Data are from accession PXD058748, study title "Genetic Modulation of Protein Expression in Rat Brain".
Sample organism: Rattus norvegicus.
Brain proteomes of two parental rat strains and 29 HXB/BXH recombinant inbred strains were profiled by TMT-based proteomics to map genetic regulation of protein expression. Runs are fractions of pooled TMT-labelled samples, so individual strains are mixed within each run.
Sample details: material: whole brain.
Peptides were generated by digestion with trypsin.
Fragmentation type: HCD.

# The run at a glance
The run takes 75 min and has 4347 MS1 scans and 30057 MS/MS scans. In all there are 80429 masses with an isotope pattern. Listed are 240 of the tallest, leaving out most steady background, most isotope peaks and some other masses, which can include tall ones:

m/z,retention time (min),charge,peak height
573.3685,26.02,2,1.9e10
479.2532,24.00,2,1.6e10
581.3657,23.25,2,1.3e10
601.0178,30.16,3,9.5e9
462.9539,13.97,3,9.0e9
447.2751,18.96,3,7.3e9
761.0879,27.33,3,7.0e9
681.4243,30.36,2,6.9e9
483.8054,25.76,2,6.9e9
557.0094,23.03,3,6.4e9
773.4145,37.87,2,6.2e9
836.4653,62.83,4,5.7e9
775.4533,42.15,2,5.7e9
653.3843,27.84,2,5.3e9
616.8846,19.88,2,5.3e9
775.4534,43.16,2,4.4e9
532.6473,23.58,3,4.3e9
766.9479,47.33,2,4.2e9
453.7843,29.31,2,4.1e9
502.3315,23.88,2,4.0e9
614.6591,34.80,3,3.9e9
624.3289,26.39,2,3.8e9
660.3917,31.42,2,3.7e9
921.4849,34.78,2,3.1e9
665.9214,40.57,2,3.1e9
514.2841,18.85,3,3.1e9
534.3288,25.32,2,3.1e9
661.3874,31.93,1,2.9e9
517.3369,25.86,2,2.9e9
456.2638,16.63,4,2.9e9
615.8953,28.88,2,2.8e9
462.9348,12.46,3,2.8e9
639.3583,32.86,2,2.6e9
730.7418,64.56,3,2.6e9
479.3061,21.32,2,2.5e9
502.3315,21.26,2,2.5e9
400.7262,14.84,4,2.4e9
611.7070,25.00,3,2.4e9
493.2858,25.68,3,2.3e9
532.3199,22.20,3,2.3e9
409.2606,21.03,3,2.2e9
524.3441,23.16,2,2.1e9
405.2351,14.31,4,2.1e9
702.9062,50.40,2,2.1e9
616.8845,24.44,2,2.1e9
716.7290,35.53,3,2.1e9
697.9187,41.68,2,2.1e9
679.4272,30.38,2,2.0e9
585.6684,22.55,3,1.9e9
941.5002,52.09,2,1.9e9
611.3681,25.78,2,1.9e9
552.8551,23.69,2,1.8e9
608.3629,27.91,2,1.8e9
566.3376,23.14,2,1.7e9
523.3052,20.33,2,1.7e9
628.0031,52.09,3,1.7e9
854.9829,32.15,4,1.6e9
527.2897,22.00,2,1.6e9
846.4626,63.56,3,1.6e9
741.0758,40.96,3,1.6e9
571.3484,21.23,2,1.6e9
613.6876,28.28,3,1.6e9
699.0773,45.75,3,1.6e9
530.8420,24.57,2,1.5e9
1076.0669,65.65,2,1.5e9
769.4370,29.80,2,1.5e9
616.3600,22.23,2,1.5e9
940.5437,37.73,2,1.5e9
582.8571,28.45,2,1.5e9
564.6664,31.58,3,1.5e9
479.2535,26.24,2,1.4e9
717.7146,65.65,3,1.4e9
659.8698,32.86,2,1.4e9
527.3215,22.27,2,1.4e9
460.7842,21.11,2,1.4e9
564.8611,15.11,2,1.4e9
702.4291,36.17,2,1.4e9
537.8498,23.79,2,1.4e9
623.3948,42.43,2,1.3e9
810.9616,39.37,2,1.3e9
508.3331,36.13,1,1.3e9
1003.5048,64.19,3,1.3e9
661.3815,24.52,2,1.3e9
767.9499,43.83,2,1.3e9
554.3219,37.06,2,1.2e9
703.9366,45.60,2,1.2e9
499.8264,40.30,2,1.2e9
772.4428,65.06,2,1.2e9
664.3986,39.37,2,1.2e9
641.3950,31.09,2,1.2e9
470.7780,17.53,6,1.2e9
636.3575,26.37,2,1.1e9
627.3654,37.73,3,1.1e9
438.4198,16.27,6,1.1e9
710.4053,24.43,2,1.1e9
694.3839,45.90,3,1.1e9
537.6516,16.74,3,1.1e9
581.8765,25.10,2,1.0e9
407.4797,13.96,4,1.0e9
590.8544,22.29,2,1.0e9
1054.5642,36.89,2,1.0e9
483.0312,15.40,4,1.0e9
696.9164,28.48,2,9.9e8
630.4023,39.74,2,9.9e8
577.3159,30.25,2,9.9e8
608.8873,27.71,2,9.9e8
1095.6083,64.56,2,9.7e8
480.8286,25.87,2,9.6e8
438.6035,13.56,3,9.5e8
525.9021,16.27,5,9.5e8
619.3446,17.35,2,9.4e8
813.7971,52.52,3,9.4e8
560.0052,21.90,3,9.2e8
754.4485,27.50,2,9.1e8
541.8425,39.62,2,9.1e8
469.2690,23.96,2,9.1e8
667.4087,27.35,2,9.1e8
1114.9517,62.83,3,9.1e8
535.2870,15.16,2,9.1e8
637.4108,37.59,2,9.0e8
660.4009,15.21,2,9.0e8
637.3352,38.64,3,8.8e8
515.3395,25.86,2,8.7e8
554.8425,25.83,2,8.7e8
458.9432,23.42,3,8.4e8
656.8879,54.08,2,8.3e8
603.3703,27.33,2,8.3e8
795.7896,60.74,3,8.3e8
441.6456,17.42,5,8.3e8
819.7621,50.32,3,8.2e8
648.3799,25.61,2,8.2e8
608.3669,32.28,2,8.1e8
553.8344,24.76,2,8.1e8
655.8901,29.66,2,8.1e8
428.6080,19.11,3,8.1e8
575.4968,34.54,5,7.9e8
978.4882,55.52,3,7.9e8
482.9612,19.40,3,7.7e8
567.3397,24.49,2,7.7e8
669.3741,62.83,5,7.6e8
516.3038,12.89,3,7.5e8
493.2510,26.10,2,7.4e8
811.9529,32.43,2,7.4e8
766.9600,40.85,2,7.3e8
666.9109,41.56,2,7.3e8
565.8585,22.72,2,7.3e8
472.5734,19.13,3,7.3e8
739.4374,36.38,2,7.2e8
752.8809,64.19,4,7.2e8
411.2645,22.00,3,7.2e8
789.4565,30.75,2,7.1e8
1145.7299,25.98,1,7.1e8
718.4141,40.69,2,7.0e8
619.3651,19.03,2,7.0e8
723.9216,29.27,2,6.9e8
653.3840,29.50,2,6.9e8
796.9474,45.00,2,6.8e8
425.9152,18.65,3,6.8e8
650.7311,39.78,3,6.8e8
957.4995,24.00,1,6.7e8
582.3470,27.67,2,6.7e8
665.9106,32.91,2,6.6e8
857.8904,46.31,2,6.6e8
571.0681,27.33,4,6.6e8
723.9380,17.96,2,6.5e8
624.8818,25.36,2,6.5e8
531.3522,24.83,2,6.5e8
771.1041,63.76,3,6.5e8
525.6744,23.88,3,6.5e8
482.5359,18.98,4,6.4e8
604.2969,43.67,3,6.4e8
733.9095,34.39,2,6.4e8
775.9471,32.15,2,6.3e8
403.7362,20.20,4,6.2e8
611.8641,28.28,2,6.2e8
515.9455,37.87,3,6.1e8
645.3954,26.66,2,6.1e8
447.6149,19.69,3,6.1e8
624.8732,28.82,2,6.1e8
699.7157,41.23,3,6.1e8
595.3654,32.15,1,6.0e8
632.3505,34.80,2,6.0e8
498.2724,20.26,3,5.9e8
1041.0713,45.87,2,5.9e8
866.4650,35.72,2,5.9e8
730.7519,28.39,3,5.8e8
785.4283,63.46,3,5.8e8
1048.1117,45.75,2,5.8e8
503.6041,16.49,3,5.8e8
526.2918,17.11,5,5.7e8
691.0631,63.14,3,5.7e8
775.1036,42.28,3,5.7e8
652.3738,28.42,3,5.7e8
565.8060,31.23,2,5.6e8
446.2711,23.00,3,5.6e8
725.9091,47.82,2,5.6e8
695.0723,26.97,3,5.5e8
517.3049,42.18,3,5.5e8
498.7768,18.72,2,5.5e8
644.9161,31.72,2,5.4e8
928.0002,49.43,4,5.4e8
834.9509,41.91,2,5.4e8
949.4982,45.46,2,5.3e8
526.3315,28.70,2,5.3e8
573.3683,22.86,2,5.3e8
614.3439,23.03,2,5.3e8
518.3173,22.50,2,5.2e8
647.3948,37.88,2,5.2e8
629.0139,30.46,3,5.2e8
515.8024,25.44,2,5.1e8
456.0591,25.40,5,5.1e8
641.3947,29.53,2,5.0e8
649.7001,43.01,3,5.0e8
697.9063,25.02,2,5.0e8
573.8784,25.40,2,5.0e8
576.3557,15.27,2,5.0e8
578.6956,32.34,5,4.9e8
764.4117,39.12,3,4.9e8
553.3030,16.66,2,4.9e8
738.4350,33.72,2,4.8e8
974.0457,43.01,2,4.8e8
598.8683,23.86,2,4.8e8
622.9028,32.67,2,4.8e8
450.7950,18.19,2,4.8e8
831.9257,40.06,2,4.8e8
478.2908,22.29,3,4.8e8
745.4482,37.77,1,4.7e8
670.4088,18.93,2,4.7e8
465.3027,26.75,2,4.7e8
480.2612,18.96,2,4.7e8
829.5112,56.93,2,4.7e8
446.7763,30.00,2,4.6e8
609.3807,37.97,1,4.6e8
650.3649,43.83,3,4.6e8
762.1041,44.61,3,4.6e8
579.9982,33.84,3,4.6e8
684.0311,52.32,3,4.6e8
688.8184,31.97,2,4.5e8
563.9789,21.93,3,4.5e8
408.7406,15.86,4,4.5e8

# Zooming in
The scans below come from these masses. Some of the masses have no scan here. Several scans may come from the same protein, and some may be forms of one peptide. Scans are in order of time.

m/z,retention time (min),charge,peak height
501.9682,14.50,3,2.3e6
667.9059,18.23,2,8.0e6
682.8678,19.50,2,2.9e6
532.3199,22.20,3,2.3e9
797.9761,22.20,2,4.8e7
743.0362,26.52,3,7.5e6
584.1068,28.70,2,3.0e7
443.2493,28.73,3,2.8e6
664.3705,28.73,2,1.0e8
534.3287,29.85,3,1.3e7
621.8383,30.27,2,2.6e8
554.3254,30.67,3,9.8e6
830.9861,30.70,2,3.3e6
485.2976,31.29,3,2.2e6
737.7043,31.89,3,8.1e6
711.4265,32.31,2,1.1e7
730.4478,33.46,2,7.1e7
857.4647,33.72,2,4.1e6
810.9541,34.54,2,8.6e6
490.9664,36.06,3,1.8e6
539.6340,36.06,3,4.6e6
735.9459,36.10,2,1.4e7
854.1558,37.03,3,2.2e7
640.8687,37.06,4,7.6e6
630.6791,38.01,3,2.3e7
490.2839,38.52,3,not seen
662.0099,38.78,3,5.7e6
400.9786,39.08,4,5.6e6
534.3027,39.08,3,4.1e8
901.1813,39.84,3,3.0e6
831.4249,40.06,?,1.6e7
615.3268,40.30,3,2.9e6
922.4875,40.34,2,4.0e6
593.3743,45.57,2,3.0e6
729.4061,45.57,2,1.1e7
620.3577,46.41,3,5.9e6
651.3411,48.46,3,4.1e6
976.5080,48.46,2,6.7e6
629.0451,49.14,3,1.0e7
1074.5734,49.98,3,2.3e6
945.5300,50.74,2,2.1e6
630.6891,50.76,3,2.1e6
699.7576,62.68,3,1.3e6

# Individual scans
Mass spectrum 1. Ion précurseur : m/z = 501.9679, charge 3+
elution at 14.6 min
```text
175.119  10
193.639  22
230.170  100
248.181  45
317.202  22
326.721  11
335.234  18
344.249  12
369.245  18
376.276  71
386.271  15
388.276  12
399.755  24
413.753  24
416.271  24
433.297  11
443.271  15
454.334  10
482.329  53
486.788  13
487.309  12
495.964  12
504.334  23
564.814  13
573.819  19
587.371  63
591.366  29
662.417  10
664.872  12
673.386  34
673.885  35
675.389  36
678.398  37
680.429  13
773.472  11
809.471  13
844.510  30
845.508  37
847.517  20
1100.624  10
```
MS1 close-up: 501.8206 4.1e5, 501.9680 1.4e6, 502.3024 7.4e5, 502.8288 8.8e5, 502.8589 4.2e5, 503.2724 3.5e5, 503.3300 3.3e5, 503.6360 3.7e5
Rank 1: (+229.16)-RLPTESSQK(+229.16), confident
From: C3H1-type domain-containing protein (Zc3h11a, A0ABK0LL44)
Annotation: intact tag 230.17; y(1)+ 376.28; b(2)-NH3+ 482.33; y(4)+ 678.40; y(3)+ 591.37; b(5)++ 413.75; y(2)+ 504.33; b(1)++ 193.64; b(1)+ 386.27; b(4)-NH3+ 680.43; b(5)-NH3+ 809.47; b(8)++ 564.81; precursor-H2O+++ 495.96; y(2)-NH3+ 487.31; y(8)-H2O+ 1100.62

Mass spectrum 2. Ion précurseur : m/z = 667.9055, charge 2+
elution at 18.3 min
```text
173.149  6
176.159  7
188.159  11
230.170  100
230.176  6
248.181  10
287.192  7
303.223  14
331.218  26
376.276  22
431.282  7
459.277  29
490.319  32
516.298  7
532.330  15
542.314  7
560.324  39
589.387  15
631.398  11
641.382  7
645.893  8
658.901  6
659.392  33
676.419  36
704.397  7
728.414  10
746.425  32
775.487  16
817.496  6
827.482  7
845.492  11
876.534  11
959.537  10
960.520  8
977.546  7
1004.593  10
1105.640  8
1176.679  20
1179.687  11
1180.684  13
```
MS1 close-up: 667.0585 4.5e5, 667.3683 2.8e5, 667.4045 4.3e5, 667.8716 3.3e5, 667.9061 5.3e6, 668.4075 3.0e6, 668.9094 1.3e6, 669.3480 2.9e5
Rank 1: (+229.16)-TQTVSVNK(+229.16), confident
From: Huntingtin interacting protein 1 (Hip1, A0A8I6GA90)
Annotation: intact tag 230.17; b(3)+ 560.32; y(4)+ 676.42; b(4)+ 659.39; y(2)+ 490.32; b(5)+ 746.43; b(2)+ 459.28; b(1)+ 331.22; y(1)+ 376.28; y(5)+ 775.49; y(3)+ 589.39; a(3)+ 532.33; a(1)+ 303.22; a(4)+ 631.40; y(6)+ 876.53; b(6)+ 845.49; b(7)+ 959.54; y(7)+ 1004.59; b(5)-H2O+ 728.41; a(2)+ 431.28; b(3)-H2O+ 542.31; b(6)-H2O+ 827.48; b(4)-H2O+ 641.38; precursor-H2O++ 658.90; a(6)+ 817.50

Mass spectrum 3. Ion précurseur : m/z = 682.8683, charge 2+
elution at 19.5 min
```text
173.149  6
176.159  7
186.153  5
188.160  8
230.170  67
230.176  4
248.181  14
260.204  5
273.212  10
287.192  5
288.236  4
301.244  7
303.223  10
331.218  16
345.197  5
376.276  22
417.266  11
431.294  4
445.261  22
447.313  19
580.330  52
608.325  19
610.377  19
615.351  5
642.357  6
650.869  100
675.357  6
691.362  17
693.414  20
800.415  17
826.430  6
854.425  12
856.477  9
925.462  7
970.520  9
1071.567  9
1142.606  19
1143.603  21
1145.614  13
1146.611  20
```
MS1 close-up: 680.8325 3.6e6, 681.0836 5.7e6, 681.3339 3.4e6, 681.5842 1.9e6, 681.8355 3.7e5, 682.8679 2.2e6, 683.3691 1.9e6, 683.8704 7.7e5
Rank 1: (+229.16)-TNYM(+15.99)YAK(+229.16), confident
From: Neuronal pentraxin-1 (Nptx1, P47971)
Annotation: precursor-CH4SO++ 650.87; intact tag 230.17; a(3)+ 580.33; b(2)+ 445.26; y(1)+ 376.28; y(4)-CH4SO+ 693.41; y(2)+ 447.31; b(3)+ 608.33; y(3)+ 610.38; b(4)-CH4SO+ 691.36; b(1)+ 331.22; b(5)-CH4SO+ 854.43; a(2)+ 417.27; a(1)+ 303.22; y(6)-CH4SO+ 970.52; y(5)-CH4SO+ 856.48; b(6)-CH4SO+ 925.46

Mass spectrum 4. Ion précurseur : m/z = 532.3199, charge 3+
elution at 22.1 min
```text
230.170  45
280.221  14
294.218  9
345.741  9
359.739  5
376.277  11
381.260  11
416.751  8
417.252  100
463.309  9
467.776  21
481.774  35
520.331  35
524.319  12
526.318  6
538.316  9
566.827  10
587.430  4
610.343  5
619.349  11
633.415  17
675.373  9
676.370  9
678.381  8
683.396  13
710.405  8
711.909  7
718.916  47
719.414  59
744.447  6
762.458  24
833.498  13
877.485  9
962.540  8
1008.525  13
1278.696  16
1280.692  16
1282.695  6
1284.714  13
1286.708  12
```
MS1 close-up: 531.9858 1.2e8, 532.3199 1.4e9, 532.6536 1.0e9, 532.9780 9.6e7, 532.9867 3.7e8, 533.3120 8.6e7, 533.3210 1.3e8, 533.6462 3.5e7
Rank 1: (+229.16)-K(+229.16)MDELGSK(+229.16), confident
From: Claudin-11 (Cldn11, Q99P82)
Annotation: b(3)++ 417.25; intact tag 230.17; y(3)+ 520.33; b(4)++ 481.77; y(5)+ 762.46; y(4)+ 633.42; y(7)+ 1008.53; b(3)+ 833.50; y(1)+ 376.28; b(6)++ 566.83; b(5)++ 538.32; y(2)+ 463.31; b(1)++ 294.22; y(6)+ 877.49; b(4)+ 962.54; y(5)-H2O+ 744.45; precursor-H2O+++ 526.32; b(7)++ 610.34; b(2)++ 359.74; b(1)+ 587.43

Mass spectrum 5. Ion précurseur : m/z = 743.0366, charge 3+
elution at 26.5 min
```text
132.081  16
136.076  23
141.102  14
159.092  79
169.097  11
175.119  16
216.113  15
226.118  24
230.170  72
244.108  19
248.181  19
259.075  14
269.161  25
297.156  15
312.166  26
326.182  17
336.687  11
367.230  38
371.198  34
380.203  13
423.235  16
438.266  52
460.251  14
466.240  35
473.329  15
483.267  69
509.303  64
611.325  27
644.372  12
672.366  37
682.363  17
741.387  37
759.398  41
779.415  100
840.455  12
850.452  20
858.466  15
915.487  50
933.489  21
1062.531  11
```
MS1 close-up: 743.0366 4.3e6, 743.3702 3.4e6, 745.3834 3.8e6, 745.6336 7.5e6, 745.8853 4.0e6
Rank 1: (+229.16)-HAAYSVGWEM(+15.99)APAGAPGPGR, confident
From: Immunoglobulin superfamily member 8 (Igsf8, A0A8I6ANQ3)
Annotation: y(9)+ 779.42; imm(W) 159.09; intact tag 230.17; y(5)+ 483.27; b(3)+ 509.30; b(2)+ 438.27; b(7)+ 915.49; b(5)+ 759.40; b(1)+ 367.23; b(4)+ 672.37; b(5)-H2O+ 741.39; y(5)-NH3+ 466.24; b(5)-H2O++ 371.20; y(7)+ 611.33; y(3)-NH3+ 312.17; internal PAG 226.12; imm(Y) 136.08; y(11)-CH4SO+ 933.49; y(10)+ 850.45; internal GW 244.11; y(8)+ 682.36; y(1)+ 175.12; internal APAG 297.16; internal GW-CO 216.11; b(6)+ 858.47; internal AP-CO 141.10; b(5)++ 380.20; a(4)+ 644.37; b(6)-H2O+ 840.46; internal AP 169.10; b(4)++ 336.69; y(12)-CH4SO+ 1062.53

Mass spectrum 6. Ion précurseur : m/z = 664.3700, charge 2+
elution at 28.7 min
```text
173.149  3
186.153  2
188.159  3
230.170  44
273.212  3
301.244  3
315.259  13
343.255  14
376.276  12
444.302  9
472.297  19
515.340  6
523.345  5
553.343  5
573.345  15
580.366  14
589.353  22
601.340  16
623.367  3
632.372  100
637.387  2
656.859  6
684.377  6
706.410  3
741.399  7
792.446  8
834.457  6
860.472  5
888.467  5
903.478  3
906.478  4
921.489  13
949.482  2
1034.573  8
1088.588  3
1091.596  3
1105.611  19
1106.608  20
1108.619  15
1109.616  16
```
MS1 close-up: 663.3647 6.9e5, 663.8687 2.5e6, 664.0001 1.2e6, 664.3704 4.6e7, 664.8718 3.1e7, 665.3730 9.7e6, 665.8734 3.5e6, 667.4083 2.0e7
Rank 1: (+229.16)-LEEM(+15.99)GFK(+229.16), fairly confident; or (+229.16)-IEEM(+15.99)GFK(+229.16), doubtful
From: Septin-11 (Septin11, B3GNI6)
Annotation for the leading candidate: precursor-CH4SO++ 632.37; intact tag 230.17; b(2)+ 472.30; b(3)+ 601.34; a(3)+ 573.35; b(1)+ 343.26; y(3)+ 580.37; y(6)-CH4SO+ 921.49; a(1)+ 315.26; y(1)+ 376.28; a(2)+ 444.30; y(5)-CH4SO+ 792.45; b(5)-CH4SO+ 741.40; b(4)-CH4SO+ 684.38; b(6)-CH4SO+ 888.47; y(2)+ 523.35

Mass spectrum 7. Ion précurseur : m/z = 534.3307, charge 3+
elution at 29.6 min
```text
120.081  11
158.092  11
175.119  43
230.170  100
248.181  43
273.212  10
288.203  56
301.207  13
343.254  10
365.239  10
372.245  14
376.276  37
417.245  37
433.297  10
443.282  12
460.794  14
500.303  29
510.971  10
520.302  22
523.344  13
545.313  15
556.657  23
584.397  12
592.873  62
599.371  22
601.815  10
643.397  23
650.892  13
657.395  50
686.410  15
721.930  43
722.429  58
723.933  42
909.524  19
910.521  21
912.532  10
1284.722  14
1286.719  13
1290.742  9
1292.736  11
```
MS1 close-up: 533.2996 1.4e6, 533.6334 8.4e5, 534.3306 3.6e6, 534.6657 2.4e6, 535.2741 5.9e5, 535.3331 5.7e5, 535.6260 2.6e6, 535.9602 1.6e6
Rank 1: (+229.16)-AAAGVLK(+229.16)DELR, confident
From: Biorientation of chromosomes in cell division 1-like 1 (Bod1l1, M0RC54)
Annotation: intact tag 230.17; b(8)++ 592.87; y(2)+ 288.20; b(9)++ 657.40; y(1)+ 175.12; y(3)+ 417.25; b(4)+ 500.30; b(5)+ 599.37; b(2)+ 372.25; b(1)+ 301.21; y(10)++ 650.89; b(3)+ 443.28; y(1)-NH3+ 158.09; a(1)+ 273.21

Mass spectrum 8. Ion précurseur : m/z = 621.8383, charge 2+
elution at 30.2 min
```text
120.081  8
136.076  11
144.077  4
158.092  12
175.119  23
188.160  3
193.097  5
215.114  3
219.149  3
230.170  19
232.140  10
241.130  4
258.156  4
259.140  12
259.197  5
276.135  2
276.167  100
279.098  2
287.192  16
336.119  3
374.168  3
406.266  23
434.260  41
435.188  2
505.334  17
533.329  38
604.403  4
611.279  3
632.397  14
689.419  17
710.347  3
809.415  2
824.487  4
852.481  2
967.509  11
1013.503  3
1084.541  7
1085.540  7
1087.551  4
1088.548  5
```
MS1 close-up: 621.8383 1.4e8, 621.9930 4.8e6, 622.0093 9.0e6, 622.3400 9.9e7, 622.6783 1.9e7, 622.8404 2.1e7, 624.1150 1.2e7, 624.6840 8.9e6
Rank 1: (+229.16)-GFVVGYDTR, confident
From: RCG40012, isoform CRA_a (Pgm2l1, A6I6M0)
Annotation: y(2)+ 276.17; b(2)+ 434.26; b(3)+ 533.33; a(2)+ 406.27; y(1)+ 175.12; intact tag 230.17; b(5)+ 689.42; a(3)+ 505.33; b(1)+ 287.19; b(4)+ 632.40; y(2)-NH3+ 259.14; y(1)-NH3+ 158.09; b(7)+ 967.51; imm(Y) 136.08; imm(F) 120.08; a(1)+ 259.20; a(6)+ 824.49; a(4)+ 604.40; y(2)-H2O+ 258.16; y(3)-NH3+ 374.17; y(6)+ 710.35; y(5)+ 611.28; internal GYD 336.12; b(6)+ 852.48; y(7)+ 809.42; internal YD 279.10; internal VGYD 435.19

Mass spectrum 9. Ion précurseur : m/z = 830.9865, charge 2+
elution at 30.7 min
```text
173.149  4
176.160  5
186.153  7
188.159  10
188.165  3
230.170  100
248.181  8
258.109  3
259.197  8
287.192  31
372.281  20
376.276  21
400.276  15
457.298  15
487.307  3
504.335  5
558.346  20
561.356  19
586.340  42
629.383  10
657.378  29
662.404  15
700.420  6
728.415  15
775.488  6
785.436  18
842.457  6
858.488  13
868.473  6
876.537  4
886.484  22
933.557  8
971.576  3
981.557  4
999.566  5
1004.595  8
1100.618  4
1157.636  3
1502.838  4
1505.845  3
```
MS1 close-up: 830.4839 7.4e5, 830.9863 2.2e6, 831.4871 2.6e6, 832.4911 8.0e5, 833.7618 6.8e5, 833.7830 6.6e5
Rank 1: (+229.16)-GLGEAAGTITGQK(+229.16), confident
From: mRNA m(6)A methyltransferase (Mettl3, Q4V8G6)
Annotation: intact tag 230.17; b(4)+ 586.34; b(1)+ 287.19; b(5)+ 657.38; b(8)+ 886.48; y(1)+ 376.28; a(2)+ 372.28; a(4)+ 558.35; y(3)+ 561.36; b(7)+ 785.44; b(3)+ 457.30; b(6)+ 728.42; y(4)+ 662.40; b(2)+ 400.28; a(8)+ 858.49; a(5)+ 629.38; a(1)+ 259.20; y(8)+ 1004.60; y(7)+ 933.56; b(8)-H2O+ 868.47; y(5)+ 775.49; a(6)+ 700.42; y(2)+ 504.34; b(9)+ 999.57; b(9)-H2O+ 981.56; b(10)+ 1100.62; y(6)+ 876.54; b(11)+ 1157.64; y(2)-NH3+ 487.31; a(9)+ 971.58; internal GEA 258.11

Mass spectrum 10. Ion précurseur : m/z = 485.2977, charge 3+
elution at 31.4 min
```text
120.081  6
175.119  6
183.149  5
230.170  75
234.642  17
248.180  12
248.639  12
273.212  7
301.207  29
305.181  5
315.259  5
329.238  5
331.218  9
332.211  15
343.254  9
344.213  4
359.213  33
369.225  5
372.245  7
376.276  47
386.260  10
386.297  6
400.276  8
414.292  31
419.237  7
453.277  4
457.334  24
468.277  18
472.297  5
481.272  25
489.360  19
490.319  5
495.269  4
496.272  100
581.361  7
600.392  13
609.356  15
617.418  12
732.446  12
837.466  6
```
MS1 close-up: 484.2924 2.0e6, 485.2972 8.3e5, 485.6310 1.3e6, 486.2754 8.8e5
Rank 1: (+229.16)-EHILDQLK(+229.16), confident
From: Vacuolar protein sorting 13 homolog C (Vps13c, A0A8I5ZMR7)
Annotation: b(2)+ 496.27; intact tag 230.17; y(1)+ 376.28; b(1)+ 359.21; y(2)+ 489.36; a(2)+ 468.28; b(3)+ 609.36; y(3)-NH3+ 600.39; y(4)+ 732.45; b(2)++ 248.64; y(3)+ 617.42; a(1)+ 331.22; a(3)+ 581.36; b(5)++ 419.24; b(5)+ 837.47; b(3)++ 305.18

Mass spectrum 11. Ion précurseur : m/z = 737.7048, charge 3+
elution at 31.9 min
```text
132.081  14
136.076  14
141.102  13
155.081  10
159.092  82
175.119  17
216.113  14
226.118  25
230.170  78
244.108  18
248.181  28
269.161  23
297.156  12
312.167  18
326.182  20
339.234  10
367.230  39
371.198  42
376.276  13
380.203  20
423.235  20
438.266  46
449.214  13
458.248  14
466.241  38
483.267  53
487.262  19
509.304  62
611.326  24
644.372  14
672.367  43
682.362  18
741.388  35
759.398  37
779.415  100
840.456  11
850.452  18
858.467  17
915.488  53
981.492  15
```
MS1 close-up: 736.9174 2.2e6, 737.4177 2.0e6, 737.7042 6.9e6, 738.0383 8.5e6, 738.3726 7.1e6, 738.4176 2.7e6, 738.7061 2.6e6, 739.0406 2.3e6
Compared with scan 5, the neutral mass is about 16.00 Da lighter. Recurring here: scan 5's b(6)+, b(7)+, y(1)+, y(5)+, y(7)+, y(8)+, y(9)+ and y(10)+.
Rank 1: (+229.16)-HAAYSVGWEMAPAGAPGPGR, confident
From: Immunoglobulin superfamily member 8 (Igsf8, A0A8I6ANQ3)
Annotation: y(9)+ 779.42; imm(W) 159.09; intact tag 230.17; b(3)+ 509.30; y(5)+ 483.27; b(7)+ 915.49; b(2)+ 438.27; b(4)+ 672.37; b(5)-H2O++ 371.20; b(1)+ 367.23; y(5)-NH3+ 466.24; b(5)+ 759.40; b(5)-H2O+ 741.39; internal PAG 226.12; y(7)+ 611.33; b(5)++ 380.20; y(10)+ 850.45; y(3)-NH3+ 312.17; internal GW 244.11; y(8)+ 682.36; y(1)+ 175.12; b(6)+ 858.47; y(11)+ 981.49; b(7)++ 458.25; internal GW-CO 216.11; a(4)+ 644.37; imm(Y) 136.08; internal APAG 297.16; b(6)-H2O+ 840.46; internal PG 155.08; a(1)+ 339.23

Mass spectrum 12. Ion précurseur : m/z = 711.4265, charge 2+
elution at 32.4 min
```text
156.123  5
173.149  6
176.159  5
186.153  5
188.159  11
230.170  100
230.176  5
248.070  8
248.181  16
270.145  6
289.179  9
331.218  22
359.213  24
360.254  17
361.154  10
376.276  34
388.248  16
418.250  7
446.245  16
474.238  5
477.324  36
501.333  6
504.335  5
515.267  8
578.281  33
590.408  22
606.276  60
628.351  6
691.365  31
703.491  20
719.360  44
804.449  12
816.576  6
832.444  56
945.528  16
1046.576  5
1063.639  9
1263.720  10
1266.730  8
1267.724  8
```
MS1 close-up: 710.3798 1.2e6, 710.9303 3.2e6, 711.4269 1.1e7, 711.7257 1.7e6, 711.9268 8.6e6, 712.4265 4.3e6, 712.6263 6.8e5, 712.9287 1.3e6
Rank 1: (+229.16)-ESC(+57.02)ILITK(+229.16), confident
From: HECT domain E3 ubiquitin protein ligase 4 (Hectd4, A0A8I5ZZM0)
Annotation: intact tag 230.17; b(3)+ 606.28; b(5)+ 832.44; b(4)+ 719.36; y(2)+ 477.32; y(1)+ 376.28; a(3)+ 578.28; a(4)+ 691.37; b(1)+ 359.21; a(1)+ 331.22; y(3)+ 590.41; y(4)+ 703.49; b(6)+ 945.53; b(2)+ 446.25; a(5)+ 804.45; internal SC(+57.02)I 361.15; y(7)+ 1063.64; internal SC(+57.02) 248.07; a(2)+ 418.25; y(5)+ 816.58; internal SC(+57.02)IL 474.24; b(7)+ 1046.58

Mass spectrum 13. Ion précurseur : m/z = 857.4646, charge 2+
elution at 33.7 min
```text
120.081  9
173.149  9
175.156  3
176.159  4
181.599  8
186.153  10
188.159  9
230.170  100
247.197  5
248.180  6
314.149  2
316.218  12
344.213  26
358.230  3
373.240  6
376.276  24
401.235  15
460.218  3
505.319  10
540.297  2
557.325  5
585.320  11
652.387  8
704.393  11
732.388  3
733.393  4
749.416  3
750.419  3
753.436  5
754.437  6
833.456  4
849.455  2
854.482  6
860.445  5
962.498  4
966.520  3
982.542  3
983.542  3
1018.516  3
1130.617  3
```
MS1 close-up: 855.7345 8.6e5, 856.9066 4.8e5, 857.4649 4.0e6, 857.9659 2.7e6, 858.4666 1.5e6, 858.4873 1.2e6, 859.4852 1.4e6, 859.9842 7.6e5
Rank 1: (+229.16)-NGPSFQTTFEK(+229.16), confident
From: Vacuolar protein sorting 13 homolog C (Vps13c, A0A8I5ZMR7)
Annotation: intact tag 230.17; b(1)+ 344.21; y(1)+ 376.28; b(2)+ 401.24; a(1)+ 316.22; a(5)+ 704.39; b(4)+ 585.32; y(2)+ 505.32; imm(F) 120.08; y(3)+ 652.39; a(2)+ 373.24; y(5)+ 854.48; y(4)+ 753.44; b(6)+ 860.45; a(4)+ 557.33; b(5)+ 732.39; internal PSFQ 460.22; y(6)+ M+1 983.54; y(6)+ 982.54

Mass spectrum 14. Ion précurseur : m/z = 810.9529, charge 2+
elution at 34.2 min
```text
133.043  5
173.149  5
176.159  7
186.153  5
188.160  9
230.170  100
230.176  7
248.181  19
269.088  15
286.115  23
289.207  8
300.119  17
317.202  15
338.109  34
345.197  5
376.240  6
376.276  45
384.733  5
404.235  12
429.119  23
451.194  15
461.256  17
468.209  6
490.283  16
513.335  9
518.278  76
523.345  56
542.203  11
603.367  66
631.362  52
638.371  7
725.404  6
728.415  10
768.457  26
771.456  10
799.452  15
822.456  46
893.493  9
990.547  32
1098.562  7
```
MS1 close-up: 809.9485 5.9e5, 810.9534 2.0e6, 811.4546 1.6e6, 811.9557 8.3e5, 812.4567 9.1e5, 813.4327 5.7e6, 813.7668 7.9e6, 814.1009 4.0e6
Rank 1: (+229.16)-SSGGLPAPSDFK(+229.16), confident
From: dipeptidyl-peptidase IV (Dpp8, A6J5D8)
Annotation: intact tag 230.17; b(4)+ 518.28; a(5)+ 603.37; y(2)+ 523.35; b(5)+ 631.36; y(5)+ 822.46; y(1)+ 376.28; y(7)+ 990.55; internal PSD 300.12; b(3)+ 461.26; a(4)+ 490.28; b(7)+ 799.45; b(1)+ 317.20; b(2)+ 404.24; b(6)+ 728.42; a(7)+ 771.46; y(6)+ 893.49; a(1)+ 289.21; y(3)+ 638.37; b(10)+ 1098.56; y(4)+ 725.40; internal PAPSD 468.21; a(2)+ 376.24

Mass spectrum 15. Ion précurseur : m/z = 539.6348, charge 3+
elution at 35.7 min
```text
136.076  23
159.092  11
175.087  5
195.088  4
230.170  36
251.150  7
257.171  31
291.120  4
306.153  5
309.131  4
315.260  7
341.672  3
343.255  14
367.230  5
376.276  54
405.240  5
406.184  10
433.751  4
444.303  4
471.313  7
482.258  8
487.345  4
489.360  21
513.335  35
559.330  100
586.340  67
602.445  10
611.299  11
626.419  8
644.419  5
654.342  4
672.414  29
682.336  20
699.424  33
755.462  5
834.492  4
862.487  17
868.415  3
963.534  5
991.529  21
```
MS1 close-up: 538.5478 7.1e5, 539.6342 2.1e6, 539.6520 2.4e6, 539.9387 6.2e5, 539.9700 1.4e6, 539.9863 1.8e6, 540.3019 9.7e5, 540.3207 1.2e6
Rank 1: (+229.16)-HDEAWM(+15.99)ILK(+229.16), confident
From: Synaptic vesicle glycoprotein 2B (Sv2b, Q63564) (or a close relative)
Annotation: y(1)+ 376.28; intact tag 230.17; y(2)+ 489.36; b(4)+ 682.34; b(3)+ 611.30; imm(W) 159.09; y(3)+ 602.45; b(2)+ 482.26; b(1)+ 367.23; b(3)++ 306.15; a(4)+ 654.34; b(5)+ 868.42; b(4)++ 341.67

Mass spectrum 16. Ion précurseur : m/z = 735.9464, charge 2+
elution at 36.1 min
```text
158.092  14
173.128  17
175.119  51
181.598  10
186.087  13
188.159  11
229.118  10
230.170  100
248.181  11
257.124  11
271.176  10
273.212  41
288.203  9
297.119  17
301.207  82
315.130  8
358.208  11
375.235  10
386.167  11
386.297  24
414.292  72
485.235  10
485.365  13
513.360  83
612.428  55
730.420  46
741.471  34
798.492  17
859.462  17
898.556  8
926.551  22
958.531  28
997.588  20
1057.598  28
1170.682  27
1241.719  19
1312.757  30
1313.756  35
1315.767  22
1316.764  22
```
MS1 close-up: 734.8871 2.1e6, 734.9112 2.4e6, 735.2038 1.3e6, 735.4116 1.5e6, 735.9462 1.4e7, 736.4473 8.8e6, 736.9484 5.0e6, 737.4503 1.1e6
Rank 1: (+229.16)-ALVVEGQAVSLR, confident
From: Leucine-rich repeat and fibronectin type III domain-containing protein 1 (Lrfn1, P0C7J6)
Annotation: intact tag 230.17; b(3)+ 513.36; b(1)+ 301.21; b(2)+ 414.29; b(4)+ 612.43; y(1)+ 175.12; y(7)+ 730.42; a(1)+ 273.21; b(5)+ 741.47; y(10)+ 1057.60; y(9)+ 958.53; y(11)+ 1170.68; a(2)+ 386.30; b(7)+ 926.55; b(8)+ 997.59; y(8)+ 859.46; internal EGQ-H2O 297.12; b(6)+ 798.49; y(1)-NH3+ 158.09; internal GQ 186.09; a(3)+ 485.37; internal GQA 257.12; y(3)-NH3+ 358.21; internal EGQA 386.17; y(3)+ 375.24; y(2)-NH3+ 271.18; internal VE 229.12; y(2)+ 288.20; internal EGQ 315.13; a(7)+ 898.56

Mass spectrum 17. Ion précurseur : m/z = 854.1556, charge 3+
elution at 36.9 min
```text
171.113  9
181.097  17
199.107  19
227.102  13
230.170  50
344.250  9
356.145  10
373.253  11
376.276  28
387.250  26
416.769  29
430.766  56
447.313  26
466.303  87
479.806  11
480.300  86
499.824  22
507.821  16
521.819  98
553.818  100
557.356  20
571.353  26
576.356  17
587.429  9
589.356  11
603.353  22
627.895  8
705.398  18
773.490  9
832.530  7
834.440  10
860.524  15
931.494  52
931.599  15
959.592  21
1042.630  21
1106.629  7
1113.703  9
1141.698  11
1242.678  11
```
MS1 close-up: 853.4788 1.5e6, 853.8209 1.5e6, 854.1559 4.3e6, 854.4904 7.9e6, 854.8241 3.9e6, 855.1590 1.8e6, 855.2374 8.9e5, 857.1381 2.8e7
Rank 1: (+229.16)-K(+229.16)GESVM(+15.99)VLPTLPEEEAK(+229.16), confident
From: Peroxiredoxin-6 (Prdx6, O35244)
Annotation: b(6)++ 553.82; b(5)++ 480.30; b(4)++ 430.77; y(6)+ 931.49; intact tag 230.17; y(1)+ 376.28; b(3)++ 387.25; y(2)+ 447.31; b(7)++ 603.35; b(6)-CH4SO+ 1042.63; b(5)+ 959.59; internal PT 199.11; y(4)+ 705.40; internal PT-H2O 181.10; y(3)+ 576.36; a(5)+ 931.60; b(4)+ 860.52; internal PE 227.10; b(7)-CH4SO+ 1141.70; y(9)+ 1242.68; y(5)+ 834.44; internal PEE 356.15; internal PT-CO 171.11; b(1)+ 587.43; b(3)+ 773.49; a(4)+ 832.53; b(6)+ 1106.63

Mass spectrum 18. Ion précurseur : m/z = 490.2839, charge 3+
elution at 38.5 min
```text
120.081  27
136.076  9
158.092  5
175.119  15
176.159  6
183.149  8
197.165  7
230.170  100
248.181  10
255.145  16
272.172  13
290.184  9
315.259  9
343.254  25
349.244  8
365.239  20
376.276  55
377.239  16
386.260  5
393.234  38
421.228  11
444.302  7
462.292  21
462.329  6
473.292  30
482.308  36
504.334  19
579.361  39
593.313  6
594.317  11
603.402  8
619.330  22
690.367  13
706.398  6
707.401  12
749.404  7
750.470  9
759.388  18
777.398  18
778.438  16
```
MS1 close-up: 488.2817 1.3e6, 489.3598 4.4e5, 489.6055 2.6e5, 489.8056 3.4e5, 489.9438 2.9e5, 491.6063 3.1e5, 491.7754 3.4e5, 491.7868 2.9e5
Rank 1: (+229.16)-YPEASLPPLPR, confident
From: HCLS1-binding protein 3 (RGD1311331_predicted, A6HAL7)
Annotation: intact tag 230.17; y(5)+ 579.36; b(1)+ 393.23; y(4)+ 482.31; b(3)+ 619.33; a(2)+ 462.29; a(1)+ 365.24; b(5)+ 777.40; b(5)-H2O+ 759.39; y(2)-NH3+ 255.15; y(1)+ 175.12; b(4)+ 690.37; y(2)+ 272.17; y(5)++ 290.18; imm(Y) 136.08; a(5)+ 749.40; y(1)-NH3+ 158.09

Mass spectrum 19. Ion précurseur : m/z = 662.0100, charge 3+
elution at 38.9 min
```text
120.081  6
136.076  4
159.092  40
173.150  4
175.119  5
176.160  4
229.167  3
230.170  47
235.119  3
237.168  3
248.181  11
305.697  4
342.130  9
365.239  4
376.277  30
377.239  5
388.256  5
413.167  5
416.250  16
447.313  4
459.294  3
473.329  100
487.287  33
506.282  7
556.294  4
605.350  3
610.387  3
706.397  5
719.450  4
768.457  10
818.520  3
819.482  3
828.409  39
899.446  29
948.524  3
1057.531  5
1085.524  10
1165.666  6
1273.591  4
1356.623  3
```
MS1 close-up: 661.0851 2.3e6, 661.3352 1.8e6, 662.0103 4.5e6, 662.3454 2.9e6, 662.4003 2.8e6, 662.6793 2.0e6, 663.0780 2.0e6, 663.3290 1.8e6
Rank 1: (+229.16)-WAPEDAWMGTHPK(+229.16), confident
From: tRNA-splicing endonuclease subunit SEN15 (Tsen15, A6ICT4)
Annotation: y(2)+ 473.33; intact tag 230.17; imm(W) 159.09; b(5)+ 828.41; b(2)+ 487.29; y(1)+ 376.28; b(6)+ 899.45; b(1)+ 416.25; b(7)+ 1085.52; y(5)+ 768.46; internal PED 342.13; a(7)+ 1057.53; internal APED 413.17; a(1)+ 388.26; b(9)+ 1273.59; y(3)++ 305.70; internal HP 235.12; b(10)-H2O+ 1356.62; a(2)+ 459.29; y(3)+ 610.39; y(2)++ 237.17
Probably co-isolated: (+229.16)-FEVTLEK(+229.16) (2+), giving b(2)+ 506.28; b(3)+ 605.35; b(4)+ 706.40; y(4)+ 719.45; y(5)+ 818.52; b(5)+ 819.48; b(6)+ 948.52

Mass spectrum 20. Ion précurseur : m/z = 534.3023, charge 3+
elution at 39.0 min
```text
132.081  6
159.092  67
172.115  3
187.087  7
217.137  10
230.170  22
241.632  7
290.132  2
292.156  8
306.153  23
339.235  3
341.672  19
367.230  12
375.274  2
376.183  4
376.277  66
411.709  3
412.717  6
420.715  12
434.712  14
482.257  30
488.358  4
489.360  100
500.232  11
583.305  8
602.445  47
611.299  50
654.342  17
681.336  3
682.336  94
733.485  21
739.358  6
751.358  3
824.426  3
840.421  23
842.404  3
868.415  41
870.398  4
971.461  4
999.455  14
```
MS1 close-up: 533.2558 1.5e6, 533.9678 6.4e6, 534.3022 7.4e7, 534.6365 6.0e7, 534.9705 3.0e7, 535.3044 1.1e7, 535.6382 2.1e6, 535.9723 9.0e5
Against scan 15, this peptide measures about 16.00 Da lighter. Shared peaks include scan 15's b(3)+, b(3)++, b(4)+, b(4)++, b(5)+, y(1)+, y(2)+ and y(3)+.
Rank 1: (+229.16)-HDEAWMILK(+229.16), confident
From: Synaptic vesicle glycoprotein 2B (Sv2b, Q63564) (or a close relative)
Annotation: y(2)+ 489.36; b(4)+ 682.34; imm(W) 159.09; y(1)+ 376.28; b(3)+ 611.30; y(3)+ 602.45; b(5)+ 868.42; b(2)+ 482.26; a(5)+ 840.42; b(3)++ 306.15; intact tag 230.17; y(4)+ 733.49; b(4)++ 341.67; a(4)+ 654.34; b(6)+ 999.46; b(5)++ 434.71; b(1)+ 367.23; b(6)++ 500.23; a(3)+ 583.31; b(2)++ 241.63; a(6)+ 971.46; a(1)+ 339.24

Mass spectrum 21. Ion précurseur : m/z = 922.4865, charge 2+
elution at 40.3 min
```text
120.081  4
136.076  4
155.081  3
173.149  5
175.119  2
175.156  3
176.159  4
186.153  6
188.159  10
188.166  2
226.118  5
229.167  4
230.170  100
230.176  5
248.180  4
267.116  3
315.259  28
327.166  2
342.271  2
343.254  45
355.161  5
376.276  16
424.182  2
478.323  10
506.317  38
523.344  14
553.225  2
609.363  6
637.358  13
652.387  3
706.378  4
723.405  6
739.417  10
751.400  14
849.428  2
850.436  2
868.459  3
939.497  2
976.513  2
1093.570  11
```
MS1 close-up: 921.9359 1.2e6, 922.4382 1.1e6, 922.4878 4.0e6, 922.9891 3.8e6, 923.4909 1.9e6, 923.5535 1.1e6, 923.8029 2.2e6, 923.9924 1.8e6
Rank 1: (+229.16)-LYMNPGAESEFK(+229.16), confident
From: Vacuolar protein sorting 13 homolog C (Vps13c, A0A8I5ZMR7)
Annotation: intact tag 230.17; b(1)+ 343.25; b(2)+ 506.32; a(1)+ 315.26; y(1)+ 376.28; b(4)+ 751.40; y(2)+ 523.34; b(3)+ 637.36; y(8)+ 1093.57; a(2)+ 478.32; y(4)+ 739.42; a(3)+ 609.36; a(4)+ 723.41; internal PGAE 355.16; internal PGA 226.12; imm(F) 120.08; imm(Y) 136.08; y(3)+ 652.39; y(5)+ 868.46; internal PG 155.08; y(6)+ 939.50; b(7)+ 976.51

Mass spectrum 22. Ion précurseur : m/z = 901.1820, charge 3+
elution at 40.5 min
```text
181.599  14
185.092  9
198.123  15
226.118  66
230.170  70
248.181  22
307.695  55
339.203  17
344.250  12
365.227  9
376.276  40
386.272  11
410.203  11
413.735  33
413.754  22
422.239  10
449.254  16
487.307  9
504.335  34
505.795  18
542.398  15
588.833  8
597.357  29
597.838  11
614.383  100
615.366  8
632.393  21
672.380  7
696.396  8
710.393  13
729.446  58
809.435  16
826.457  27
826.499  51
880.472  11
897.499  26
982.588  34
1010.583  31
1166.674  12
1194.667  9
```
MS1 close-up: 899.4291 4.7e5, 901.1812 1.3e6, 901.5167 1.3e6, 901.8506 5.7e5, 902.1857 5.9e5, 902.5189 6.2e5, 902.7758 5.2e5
Rank 1: (+229.16)-RLDPDAIPSPQLTELPPQQK(+229.16), confident
From: SEC24 homolog C, COPII coat complex component (Sec24c, A0A0G2K626)
Annotation: b(3)+ 614.38; intact tag 230.17; internal PQ 226.12; y(4)+ 729.45; b(3)++ 307.70; y(5)+ 826.50; y(1)+ 376.28; a(7)+ 982.59; y(2)+ 504.34; b(5)++ 413.74; b(7)+ 1010.58; b(3)-NH3+ 597.36; b(5)+ 826.46; b(6)+ 897.50; y(5)++ 413.75; y(3)+ 632.39; b(7)++ 505.80; internal PQL 339.20; b(5)-NH3+ 809.44; b(6)++ 449.25; internal PQ-CO 198.12; b(11)++ 710.39; a(9)+ 1166.67; b(1)+ 386.27; b(6)-NH3+ 880.47; internal PSPQ 410.20; b(9)++ 597.84; b(9)+ 1194.67; y(2)-NH3+ 487.31; y(4)++ 365.23; internal PS 185.09; y(3)-NH3+ 615.37; b(9)-H2O++ 588.83

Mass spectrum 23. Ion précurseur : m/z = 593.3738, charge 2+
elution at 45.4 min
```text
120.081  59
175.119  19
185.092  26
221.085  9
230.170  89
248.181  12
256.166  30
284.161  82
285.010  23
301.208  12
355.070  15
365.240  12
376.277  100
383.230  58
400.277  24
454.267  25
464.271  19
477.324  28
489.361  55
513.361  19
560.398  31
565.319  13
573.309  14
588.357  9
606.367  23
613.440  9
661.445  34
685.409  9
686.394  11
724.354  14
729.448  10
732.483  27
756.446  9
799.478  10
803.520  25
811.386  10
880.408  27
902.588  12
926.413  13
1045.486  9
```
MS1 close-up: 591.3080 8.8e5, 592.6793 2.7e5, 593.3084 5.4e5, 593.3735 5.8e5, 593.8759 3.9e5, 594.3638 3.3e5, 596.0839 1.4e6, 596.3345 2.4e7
Rank 1: (+42.01)-AAVVAATALK(+229.16), confident
From: PNKD metallo-beta-lactamase domain containing (Pnkd, D3ZXB0)
Annotation: y(1)+ 376.28; intact tag 230.17; b(3)+ 284.16; b(4)+ 383.23; y(2)+ 489.36; y(4)+ 661.45; y(3)+ 560.40; a(3)+ 256.17; y(5)+ 732.48; b(2)+ 185.09; b(5)+ 454.27; y(6)+ 803.52; y(7)+ 902.59

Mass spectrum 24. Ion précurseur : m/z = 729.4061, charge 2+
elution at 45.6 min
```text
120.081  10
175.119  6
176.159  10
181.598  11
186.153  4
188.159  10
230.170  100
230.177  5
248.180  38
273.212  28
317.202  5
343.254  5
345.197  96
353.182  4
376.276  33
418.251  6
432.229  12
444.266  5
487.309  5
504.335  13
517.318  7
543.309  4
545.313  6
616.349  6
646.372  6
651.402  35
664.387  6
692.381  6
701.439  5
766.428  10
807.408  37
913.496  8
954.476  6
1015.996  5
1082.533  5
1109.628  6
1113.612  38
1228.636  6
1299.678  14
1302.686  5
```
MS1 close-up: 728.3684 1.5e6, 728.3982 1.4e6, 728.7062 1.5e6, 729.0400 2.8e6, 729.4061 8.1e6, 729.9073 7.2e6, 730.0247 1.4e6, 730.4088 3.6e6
Rank 1: (+229.16)-DSLFDQFK(+229.16), tentative; or (+229.16)-DSLFQDFK(+229.16), doubtful
Annotation for the leading candidate: intact tag 230.17; b(1)+ 345.20; y(7)+ 1113.61; b(5)+ 807.41; y(3)+ 651.40; y(1)+ 376.28; b(2)+ 432.23; y(4)+ 766.43; imm(F) 120.08; y(5)+ 913.50; a(3)+ 517.32; b(3)+ 545.31; b(4)+ 692.38; a(4)+ 664.39; a(1)+ 317.20; b(7)+ 1082.53

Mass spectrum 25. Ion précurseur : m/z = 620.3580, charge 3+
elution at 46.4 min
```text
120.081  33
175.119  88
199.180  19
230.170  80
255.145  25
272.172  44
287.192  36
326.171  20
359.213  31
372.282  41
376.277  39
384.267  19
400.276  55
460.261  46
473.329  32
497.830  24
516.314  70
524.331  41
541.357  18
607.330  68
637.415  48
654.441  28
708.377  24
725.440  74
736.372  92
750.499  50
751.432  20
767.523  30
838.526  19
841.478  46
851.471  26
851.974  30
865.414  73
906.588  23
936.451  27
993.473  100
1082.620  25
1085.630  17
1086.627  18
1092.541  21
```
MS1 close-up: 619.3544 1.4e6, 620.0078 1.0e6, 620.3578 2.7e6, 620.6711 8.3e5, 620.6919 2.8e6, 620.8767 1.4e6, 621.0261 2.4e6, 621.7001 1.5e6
Rank 1: (+229.16)-ETFEEAGVLLLRPR, confident
From: Acyl-coenzyme A diphosphatase NUDT19 (Nudt19, Q6AYD9)
Annotation: b(7)+ 993.47; b(4)+ 736.37; y(1)+ 175.12; intact tag 230.17; b(5)+ 865.41; b(3)+ 607.33; y(6)-NH3+ 750.50; y(5)-NH3+ 637.42; b(2)+ 460.26; y(2)+ 272.17; y(4)-NH3+ 524.33; imm(F) 120.08; b(1)+ 359.21; y(6)+ 767.52; y(5)+ 654.44; b(6)+ 936.45; y(2)-NH3+ 255.15; a(4)+ 708.38; y(9)++ 497.83; y(8)-NH3+ 906.59; b(8)+ 1092.54; y(6)++ 384.27; y(4)+ 541.36

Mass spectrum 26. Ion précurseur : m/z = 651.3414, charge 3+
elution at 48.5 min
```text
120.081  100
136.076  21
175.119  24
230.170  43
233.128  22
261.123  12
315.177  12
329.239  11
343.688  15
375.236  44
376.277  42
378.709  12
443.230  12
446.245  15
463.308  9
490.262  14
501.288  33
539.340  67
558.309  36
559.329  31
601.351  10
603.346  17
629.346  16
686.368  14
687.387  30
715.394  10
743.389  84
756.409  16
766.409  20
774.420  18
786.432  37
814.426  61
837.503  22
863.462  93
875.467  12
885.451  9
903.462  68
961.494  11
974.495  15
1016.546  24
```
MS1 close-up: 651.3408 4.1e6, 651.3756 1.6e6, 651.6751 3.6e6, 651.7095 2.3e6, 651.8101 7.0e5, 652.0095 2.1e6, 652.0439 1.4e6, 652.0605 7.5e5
Rank 1: (+229.16)-VGDGAGGAFQPYLDSLR, confident
From: Signal recognition particle receptor subunit beta (Q7TP24)
Annotation: imm(F) 120.08; y(7)+ 863.46; b(7)+ 743.39; b(8)+ 814.43; y(3)+ 375.24; intact tag 230.17; a(8)+ 786.43; b(4)+ 558.31; b(3)+ 501.29; y(1)+ 175.12; internal PY-CO 233.13; imm(Y) 136.08; y(6)+ 766.41; y(5)+ 603.35; b(5)+ 629.35; y(8)-NH3+ 974.50; b(6)+ 686.37; y(4)+ 490.26; internal PY 261.12; b(9)+ 961.49; b(1)+ 329.24; a(7)+ 715.39; a(5)+ 601.35

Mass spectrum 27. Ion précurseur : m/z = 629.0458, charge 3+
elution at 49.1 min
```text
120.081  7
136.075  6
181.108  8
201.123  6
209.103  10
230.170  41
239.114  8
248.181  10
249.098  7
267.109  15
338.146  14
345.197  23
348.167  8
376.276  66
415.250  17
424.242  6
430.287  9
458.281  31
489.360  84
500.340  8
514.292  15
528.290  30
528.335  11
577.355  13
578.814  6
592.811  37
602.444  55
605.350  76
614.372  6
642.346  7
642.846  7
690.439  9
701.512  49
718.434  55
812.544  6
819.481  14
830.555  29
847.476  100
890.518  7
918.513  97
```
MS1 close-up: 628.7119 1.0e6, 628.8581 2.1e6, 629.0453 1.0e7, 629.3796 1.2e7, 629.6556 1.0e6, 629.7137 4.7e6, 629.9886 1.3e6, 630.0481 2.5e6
Rank 1: (+229.16)-DLFLEAHEVILK(+229.16), confident
From: Glutathione S-transferase theta-1 (Gstt1, Q01579)
Annotation: b(5)+ 847.48; b(6)+ 918.51; y(2)+ 489.36; b(3)+ 605.35; y(1)+ 376.28; y(3)+ 602.44; b(4)+ 718.43; y(4)+ 701.51; intact tag 230.17; b(8)++ 592.81; b(2)+ 458.28; b(7)++ 528.29; y(5)+ 830.56; b(1)+ 345.20; internal HE 267.11; internal EAH 338.15; a(5)+ 819.48; a(3)+ 577.36; internal AH 209.10; a(4)+ 690.44; a(2)+ 430.29; internal AH-CO 181.11; internal HE-CO 239.11; a(6)+ 890.52; b(9)++ M+1 642.85; internal HE-H2O 249.10; b(9)++ 642.35; imm(F) 120.08; y(5)-H2O+ 812.54

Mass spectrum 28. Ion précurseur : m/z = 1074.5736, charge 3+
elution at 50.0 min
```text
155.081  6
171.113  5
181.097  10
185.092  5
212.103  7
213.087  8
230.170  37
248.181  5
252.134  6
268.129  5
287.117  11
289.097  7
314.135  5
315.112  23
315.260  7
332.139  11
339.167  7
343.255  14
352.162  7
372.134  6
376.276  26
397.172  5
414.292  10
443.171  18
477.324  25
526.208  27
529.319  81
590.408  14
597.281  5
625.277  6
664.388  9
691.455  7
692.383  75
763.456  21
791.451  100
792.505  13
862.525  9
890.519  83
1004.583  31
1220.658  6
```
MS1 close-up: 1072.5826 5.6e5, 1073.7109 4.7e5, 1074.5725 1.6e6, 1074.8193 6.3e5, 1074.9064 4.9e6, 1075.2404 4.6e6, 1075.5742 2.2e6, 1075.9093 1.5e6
Rank 1: (+229.16)-LADYVVPGC(+57.02)QTVLSPTASEPDTTLTK(+229.16), confident
From: HECT domain E3 ubiquitin protein ligase 4 (Hectd4, A0A8I5ZZM0)
Annotation: b(5)+ 791.45; b(6)+ 890.52; b(3)+ 529.32; b(4)+ 692.38; intact tag 230.17; y(7)+ 1004.58; y(1)+ 376.28; y(2)+ 477.32; internal PGC(+57.02) 315.11; a(5)+ 763.46; internal PGC(+57.02)Q 443.17; b(1)+ 343.26; y(3)+ 590.41; y(5)+ 792.51; b(2)+ 414.29; a(6)+ 862.53; a(4)+ 664.39; internal PD 213.09; y(4)+ 691.46; a(1)+ 315.26; internal C(+57.02)Q 289.10; y(9)+ 1220.66; internal PG 155.08; internal SEP 314.14; internal SP 185.09

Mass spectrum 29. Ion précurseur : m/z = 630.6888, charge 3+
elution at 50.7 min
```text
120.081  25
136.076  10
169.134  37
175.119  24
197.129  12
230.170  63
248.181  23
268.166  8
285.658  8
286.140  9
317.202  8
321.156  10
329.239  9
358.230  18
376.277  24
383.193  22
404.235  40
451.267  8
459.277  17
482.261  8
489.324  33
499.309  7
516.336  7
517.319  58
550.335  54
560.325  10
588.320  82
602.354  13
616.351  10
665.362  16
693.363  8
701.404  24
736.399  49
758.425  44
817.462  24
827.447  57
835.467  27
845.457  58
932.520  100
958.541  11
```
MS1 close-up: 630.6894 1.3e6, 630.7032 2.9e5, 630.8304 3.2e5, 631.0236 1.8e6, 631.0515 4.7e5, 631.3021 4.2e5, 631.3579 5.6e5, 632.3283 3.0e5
Rank 1: (+229.16)-QTELGSLPVADVLYR, confident
From: HECT domain E3 ubiquitin protein ligase 4 (Hectd4, A0A8I5ZZM0)
Annotation: y(8)+ 932.52; b(3)+ 588.32; intact tag 230.17; b(6)+ 845.46; b(6)-H2O+ 827.45; y(4)+ 550.34; y(6)+ 736.40; b(5)+ 758.43; internal PV-CO 169.13; y(7)+ 835.47; b(4)+ 701.40; y(1)+ 175.12; y(7)-H2O+ 817.46; internal PVAD 383.19; b(1)+ 358.23; b(2)+ 459.28; y(5)+ 665.36; internal PV 197.13; b(7)+ 958.54; a(3)+ 560.33; y(2)-NH3+ 321.16; imm(Y) 136.08; internal VAD 286.14; y(3)+ 451.27; internal PVA 268.17; internal PVADV 482.26

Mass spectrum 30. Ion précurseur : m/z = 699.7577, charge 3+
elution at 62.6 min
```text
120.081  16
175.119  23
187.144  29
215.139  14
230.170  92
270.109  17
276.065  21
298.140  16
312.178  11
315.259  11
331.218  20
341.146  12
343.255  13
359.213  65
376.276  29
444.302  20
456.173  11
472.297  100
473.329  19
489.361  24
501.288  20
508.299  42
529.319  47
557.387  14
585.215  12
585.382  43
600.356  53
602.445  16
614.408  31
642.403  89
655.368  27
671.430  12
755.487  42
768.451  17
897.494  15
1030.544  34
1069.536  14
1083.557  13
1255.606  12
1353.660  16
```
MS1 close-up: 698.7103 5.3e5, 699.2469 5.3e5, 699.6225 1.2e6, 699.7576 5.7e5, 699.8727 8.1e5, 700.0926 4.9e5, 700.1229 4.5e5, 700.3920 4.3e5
Rank 1: (+229.16)-AAEVPNEELVTLLLK(+229.16), fairly confident
From: Vacuolar protein sorting 13 homolog C (Vps13c, A0A8I5ZMR7)
Annotation: intact tag 230.17; b(4)+ 600.36; y(1)+ 376.28; y(2)+ 489.36; b(3)+ 501.29; y(3)+ 602.45; b(8)+ 1069.54

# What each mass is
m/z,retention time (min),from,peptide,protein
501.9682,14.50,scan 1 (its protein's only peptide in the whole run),(+229.16)-RLPTESSQK(+229.16),Zc3h11a (rests on one peptide)
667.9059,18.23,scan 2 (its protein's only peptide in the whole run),(+229.16)-TQTVSVNK(+229.16),Hip1 (rests on one peptide)
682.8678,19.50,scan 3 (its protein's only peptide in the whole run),(+229.16)-TNYM(+15.99)YAK(+229.16),Nptx1 (rests on one peptide)
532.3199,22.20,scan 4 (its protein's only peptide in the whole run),(+229.16)-K(+229.16)MDELGSK(+229.16),Cldn11 (rests on one peptide)
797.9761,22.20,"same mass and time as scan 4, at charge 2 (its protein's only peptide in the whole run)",(+229.16)-K(+229.16)MDELGSK(+229.16),Cldn11 (rests on one peptide)
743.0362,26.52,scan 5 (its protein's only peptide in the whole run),(+229.16)-HAAYSVGWEM(+15.99)APAGAPGPGR,Igsf8 (rests on one peptide)
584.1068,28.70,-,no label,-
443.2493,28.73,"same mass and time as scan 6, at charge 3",(+229.16)-LEEM(+15.99)GFK(+229.16),Septin11
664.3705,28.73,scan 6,(+229.16)-LEEM(+15.99)GFK(+229.16),Septin11
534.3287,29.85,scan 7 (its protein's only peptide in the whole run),(+229.16)-AAAGVLK(+229.16)DELR,Bod1l1 (rests on one peptide)
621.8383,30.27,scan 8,(+229.16)-GFVVGYDTR,Pgm2l1
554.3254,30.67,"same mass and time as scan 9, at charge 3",(+229.16)-GLGEAAGTITGQK(+229.16),Mettl3
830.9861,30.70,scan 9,(+229.16)-GLGEAAGTITGQK(+229.16),Mettl3
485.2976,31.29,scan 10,(+229.16)-EHILDQLK(+229.16),Vps13c
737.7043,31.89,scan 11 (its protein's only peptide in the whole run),(+229.16)-HAAYSVGWEMAPAGAPGPGR,Igsf8 (rests on one peptide)
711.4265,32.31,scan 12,(+229.16)-ESC(+57.02)ILITK(+229.16),Hectd4
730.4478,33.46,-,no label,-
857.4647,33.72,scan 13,(+229.16)-NGPSFQTTFEK(+229.16),Vps13c
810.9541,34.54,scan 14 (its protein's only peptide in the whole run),(+229.16)-SSGGLPAPSDFK(+229.16),Dpp8 (rests on one peptide)
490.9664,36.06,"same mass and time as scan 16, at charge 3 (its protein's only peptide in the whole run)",(+229.16)-ALVVEGQAVSLR,Lrfn1 (rests on one peptide)
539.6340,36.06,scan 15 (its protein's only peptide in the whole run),(+229.16)-HDEAWM(+15.99)ILK(+229.16),Sv2b (or a close relative) (rests on one peptide)
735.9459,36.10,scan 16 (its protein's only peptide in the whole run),(+229.16)-ALVVEGQAVSLR,Lrfn1 (rests on one peptide)
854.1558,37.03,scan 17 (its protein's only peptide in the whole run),(+229.16)-K(+229.16)GESVM(+15.99)VLPTLPEEEAK(+229.16),Prdx6 (rests on one peptide)
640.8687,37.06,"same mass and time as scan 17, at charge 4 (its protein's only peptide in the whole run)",(+229.16)-K(+229.16)GESVM(+15.99)VLPTLPEEEAK(+229.16),Prdx6 (rests on one peptide)
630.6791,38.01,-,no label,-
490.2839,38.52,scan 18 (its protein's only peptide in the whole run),(+229.16)-YPEASLPPLPR,HCLS1-binding protein 3 (A6HAL7) (rests on one peptide)
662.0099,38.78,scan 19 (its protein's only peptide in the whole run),(+229.16)-WAPEDAWMGTHPK(+229.16),Tsen15 (rests on one peptide)
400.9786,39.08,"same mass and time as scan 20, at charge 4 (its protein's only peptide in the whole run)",(+229.16)-HDEAWMILK(+229.16),Sv2b (or a close relative) (rests on one peptide)
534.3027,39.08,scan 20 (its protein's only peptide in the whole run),(+229.16)-HDEAWMILK(+229.16),Sv2b (or a close relative) (rests on one peptide)
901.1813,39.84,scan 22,(+229.16)-RLDPDAIPSPQLTELPPQQK(+229.16),Sec24c
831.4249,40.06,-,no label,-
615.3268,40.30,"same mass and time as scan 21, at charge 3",(+229.16)-LYMNPGAESEFK(+229.16),Vps13c
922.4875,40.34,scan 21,(+229.16)-LYMNPGAESEFK(+229.16),Vps13c
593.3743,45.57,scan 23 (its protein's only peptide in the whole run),(+42.01)-AAVVAATALK(+229.16),Pnkd (rests on one peptide)
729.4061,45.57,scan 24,(+229.16)-DSLFDQFK(+229.16) (uncertain),-
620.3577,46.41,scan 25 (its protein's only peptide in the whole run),(+229.16)-ETFEEAGVLLLRPR,Nudt19 (rests on one peptide)
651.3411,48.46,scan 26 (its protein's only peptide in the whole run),(+229.16)-VGDGAGGAFQPYLDSLR,Signal recognition particle receptor subunit beta (Q7TP24) (rests on one peptide)
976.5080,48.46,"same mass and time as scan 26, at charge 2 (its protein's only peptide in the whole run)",(+229.16)-VGDGAGGAFQPYLDSLR,Signal recognition particle receptor subunit beta (Q7TP24) (rests on one peptide)
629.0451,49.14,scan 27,(+229.16)-DLFLEAHEVILK(+229.16),Gstt1
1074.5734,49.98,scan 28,(+229.16)-LADYVVPGC(+57.02)QTVLSPTASEPDTTLTK(+229.16),Hectd4
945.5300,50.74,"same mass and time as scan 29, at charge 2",(+229.16)-QTELGSLPVADVLYR,Hectd4
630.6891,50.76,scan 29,(+229.16)-QTELGSLPVADVLYR,Hectd4
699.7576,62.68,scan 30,(+229.16)-AAEVPNEELVTLLLK(+229.16),Vps13c

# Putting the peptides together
- Scans 10, 13, 21 and 30: 4 peptides of Vacuolar protein sorting 13 homolog C (Vps13c, A0A8I5ZMR7). These scans cover residues 249-256, 282-293, 876-890 and 977-987 of its 3718 residues.
- Scans 12, 28 and 29: 3 peptides of HECT domain E3 ubiquitin protein ligase 4 (Hectd4, A0A8I5ZZM0). These scans cover residues 332-346, 933-940 and 1991-2016 of its 4506 residues.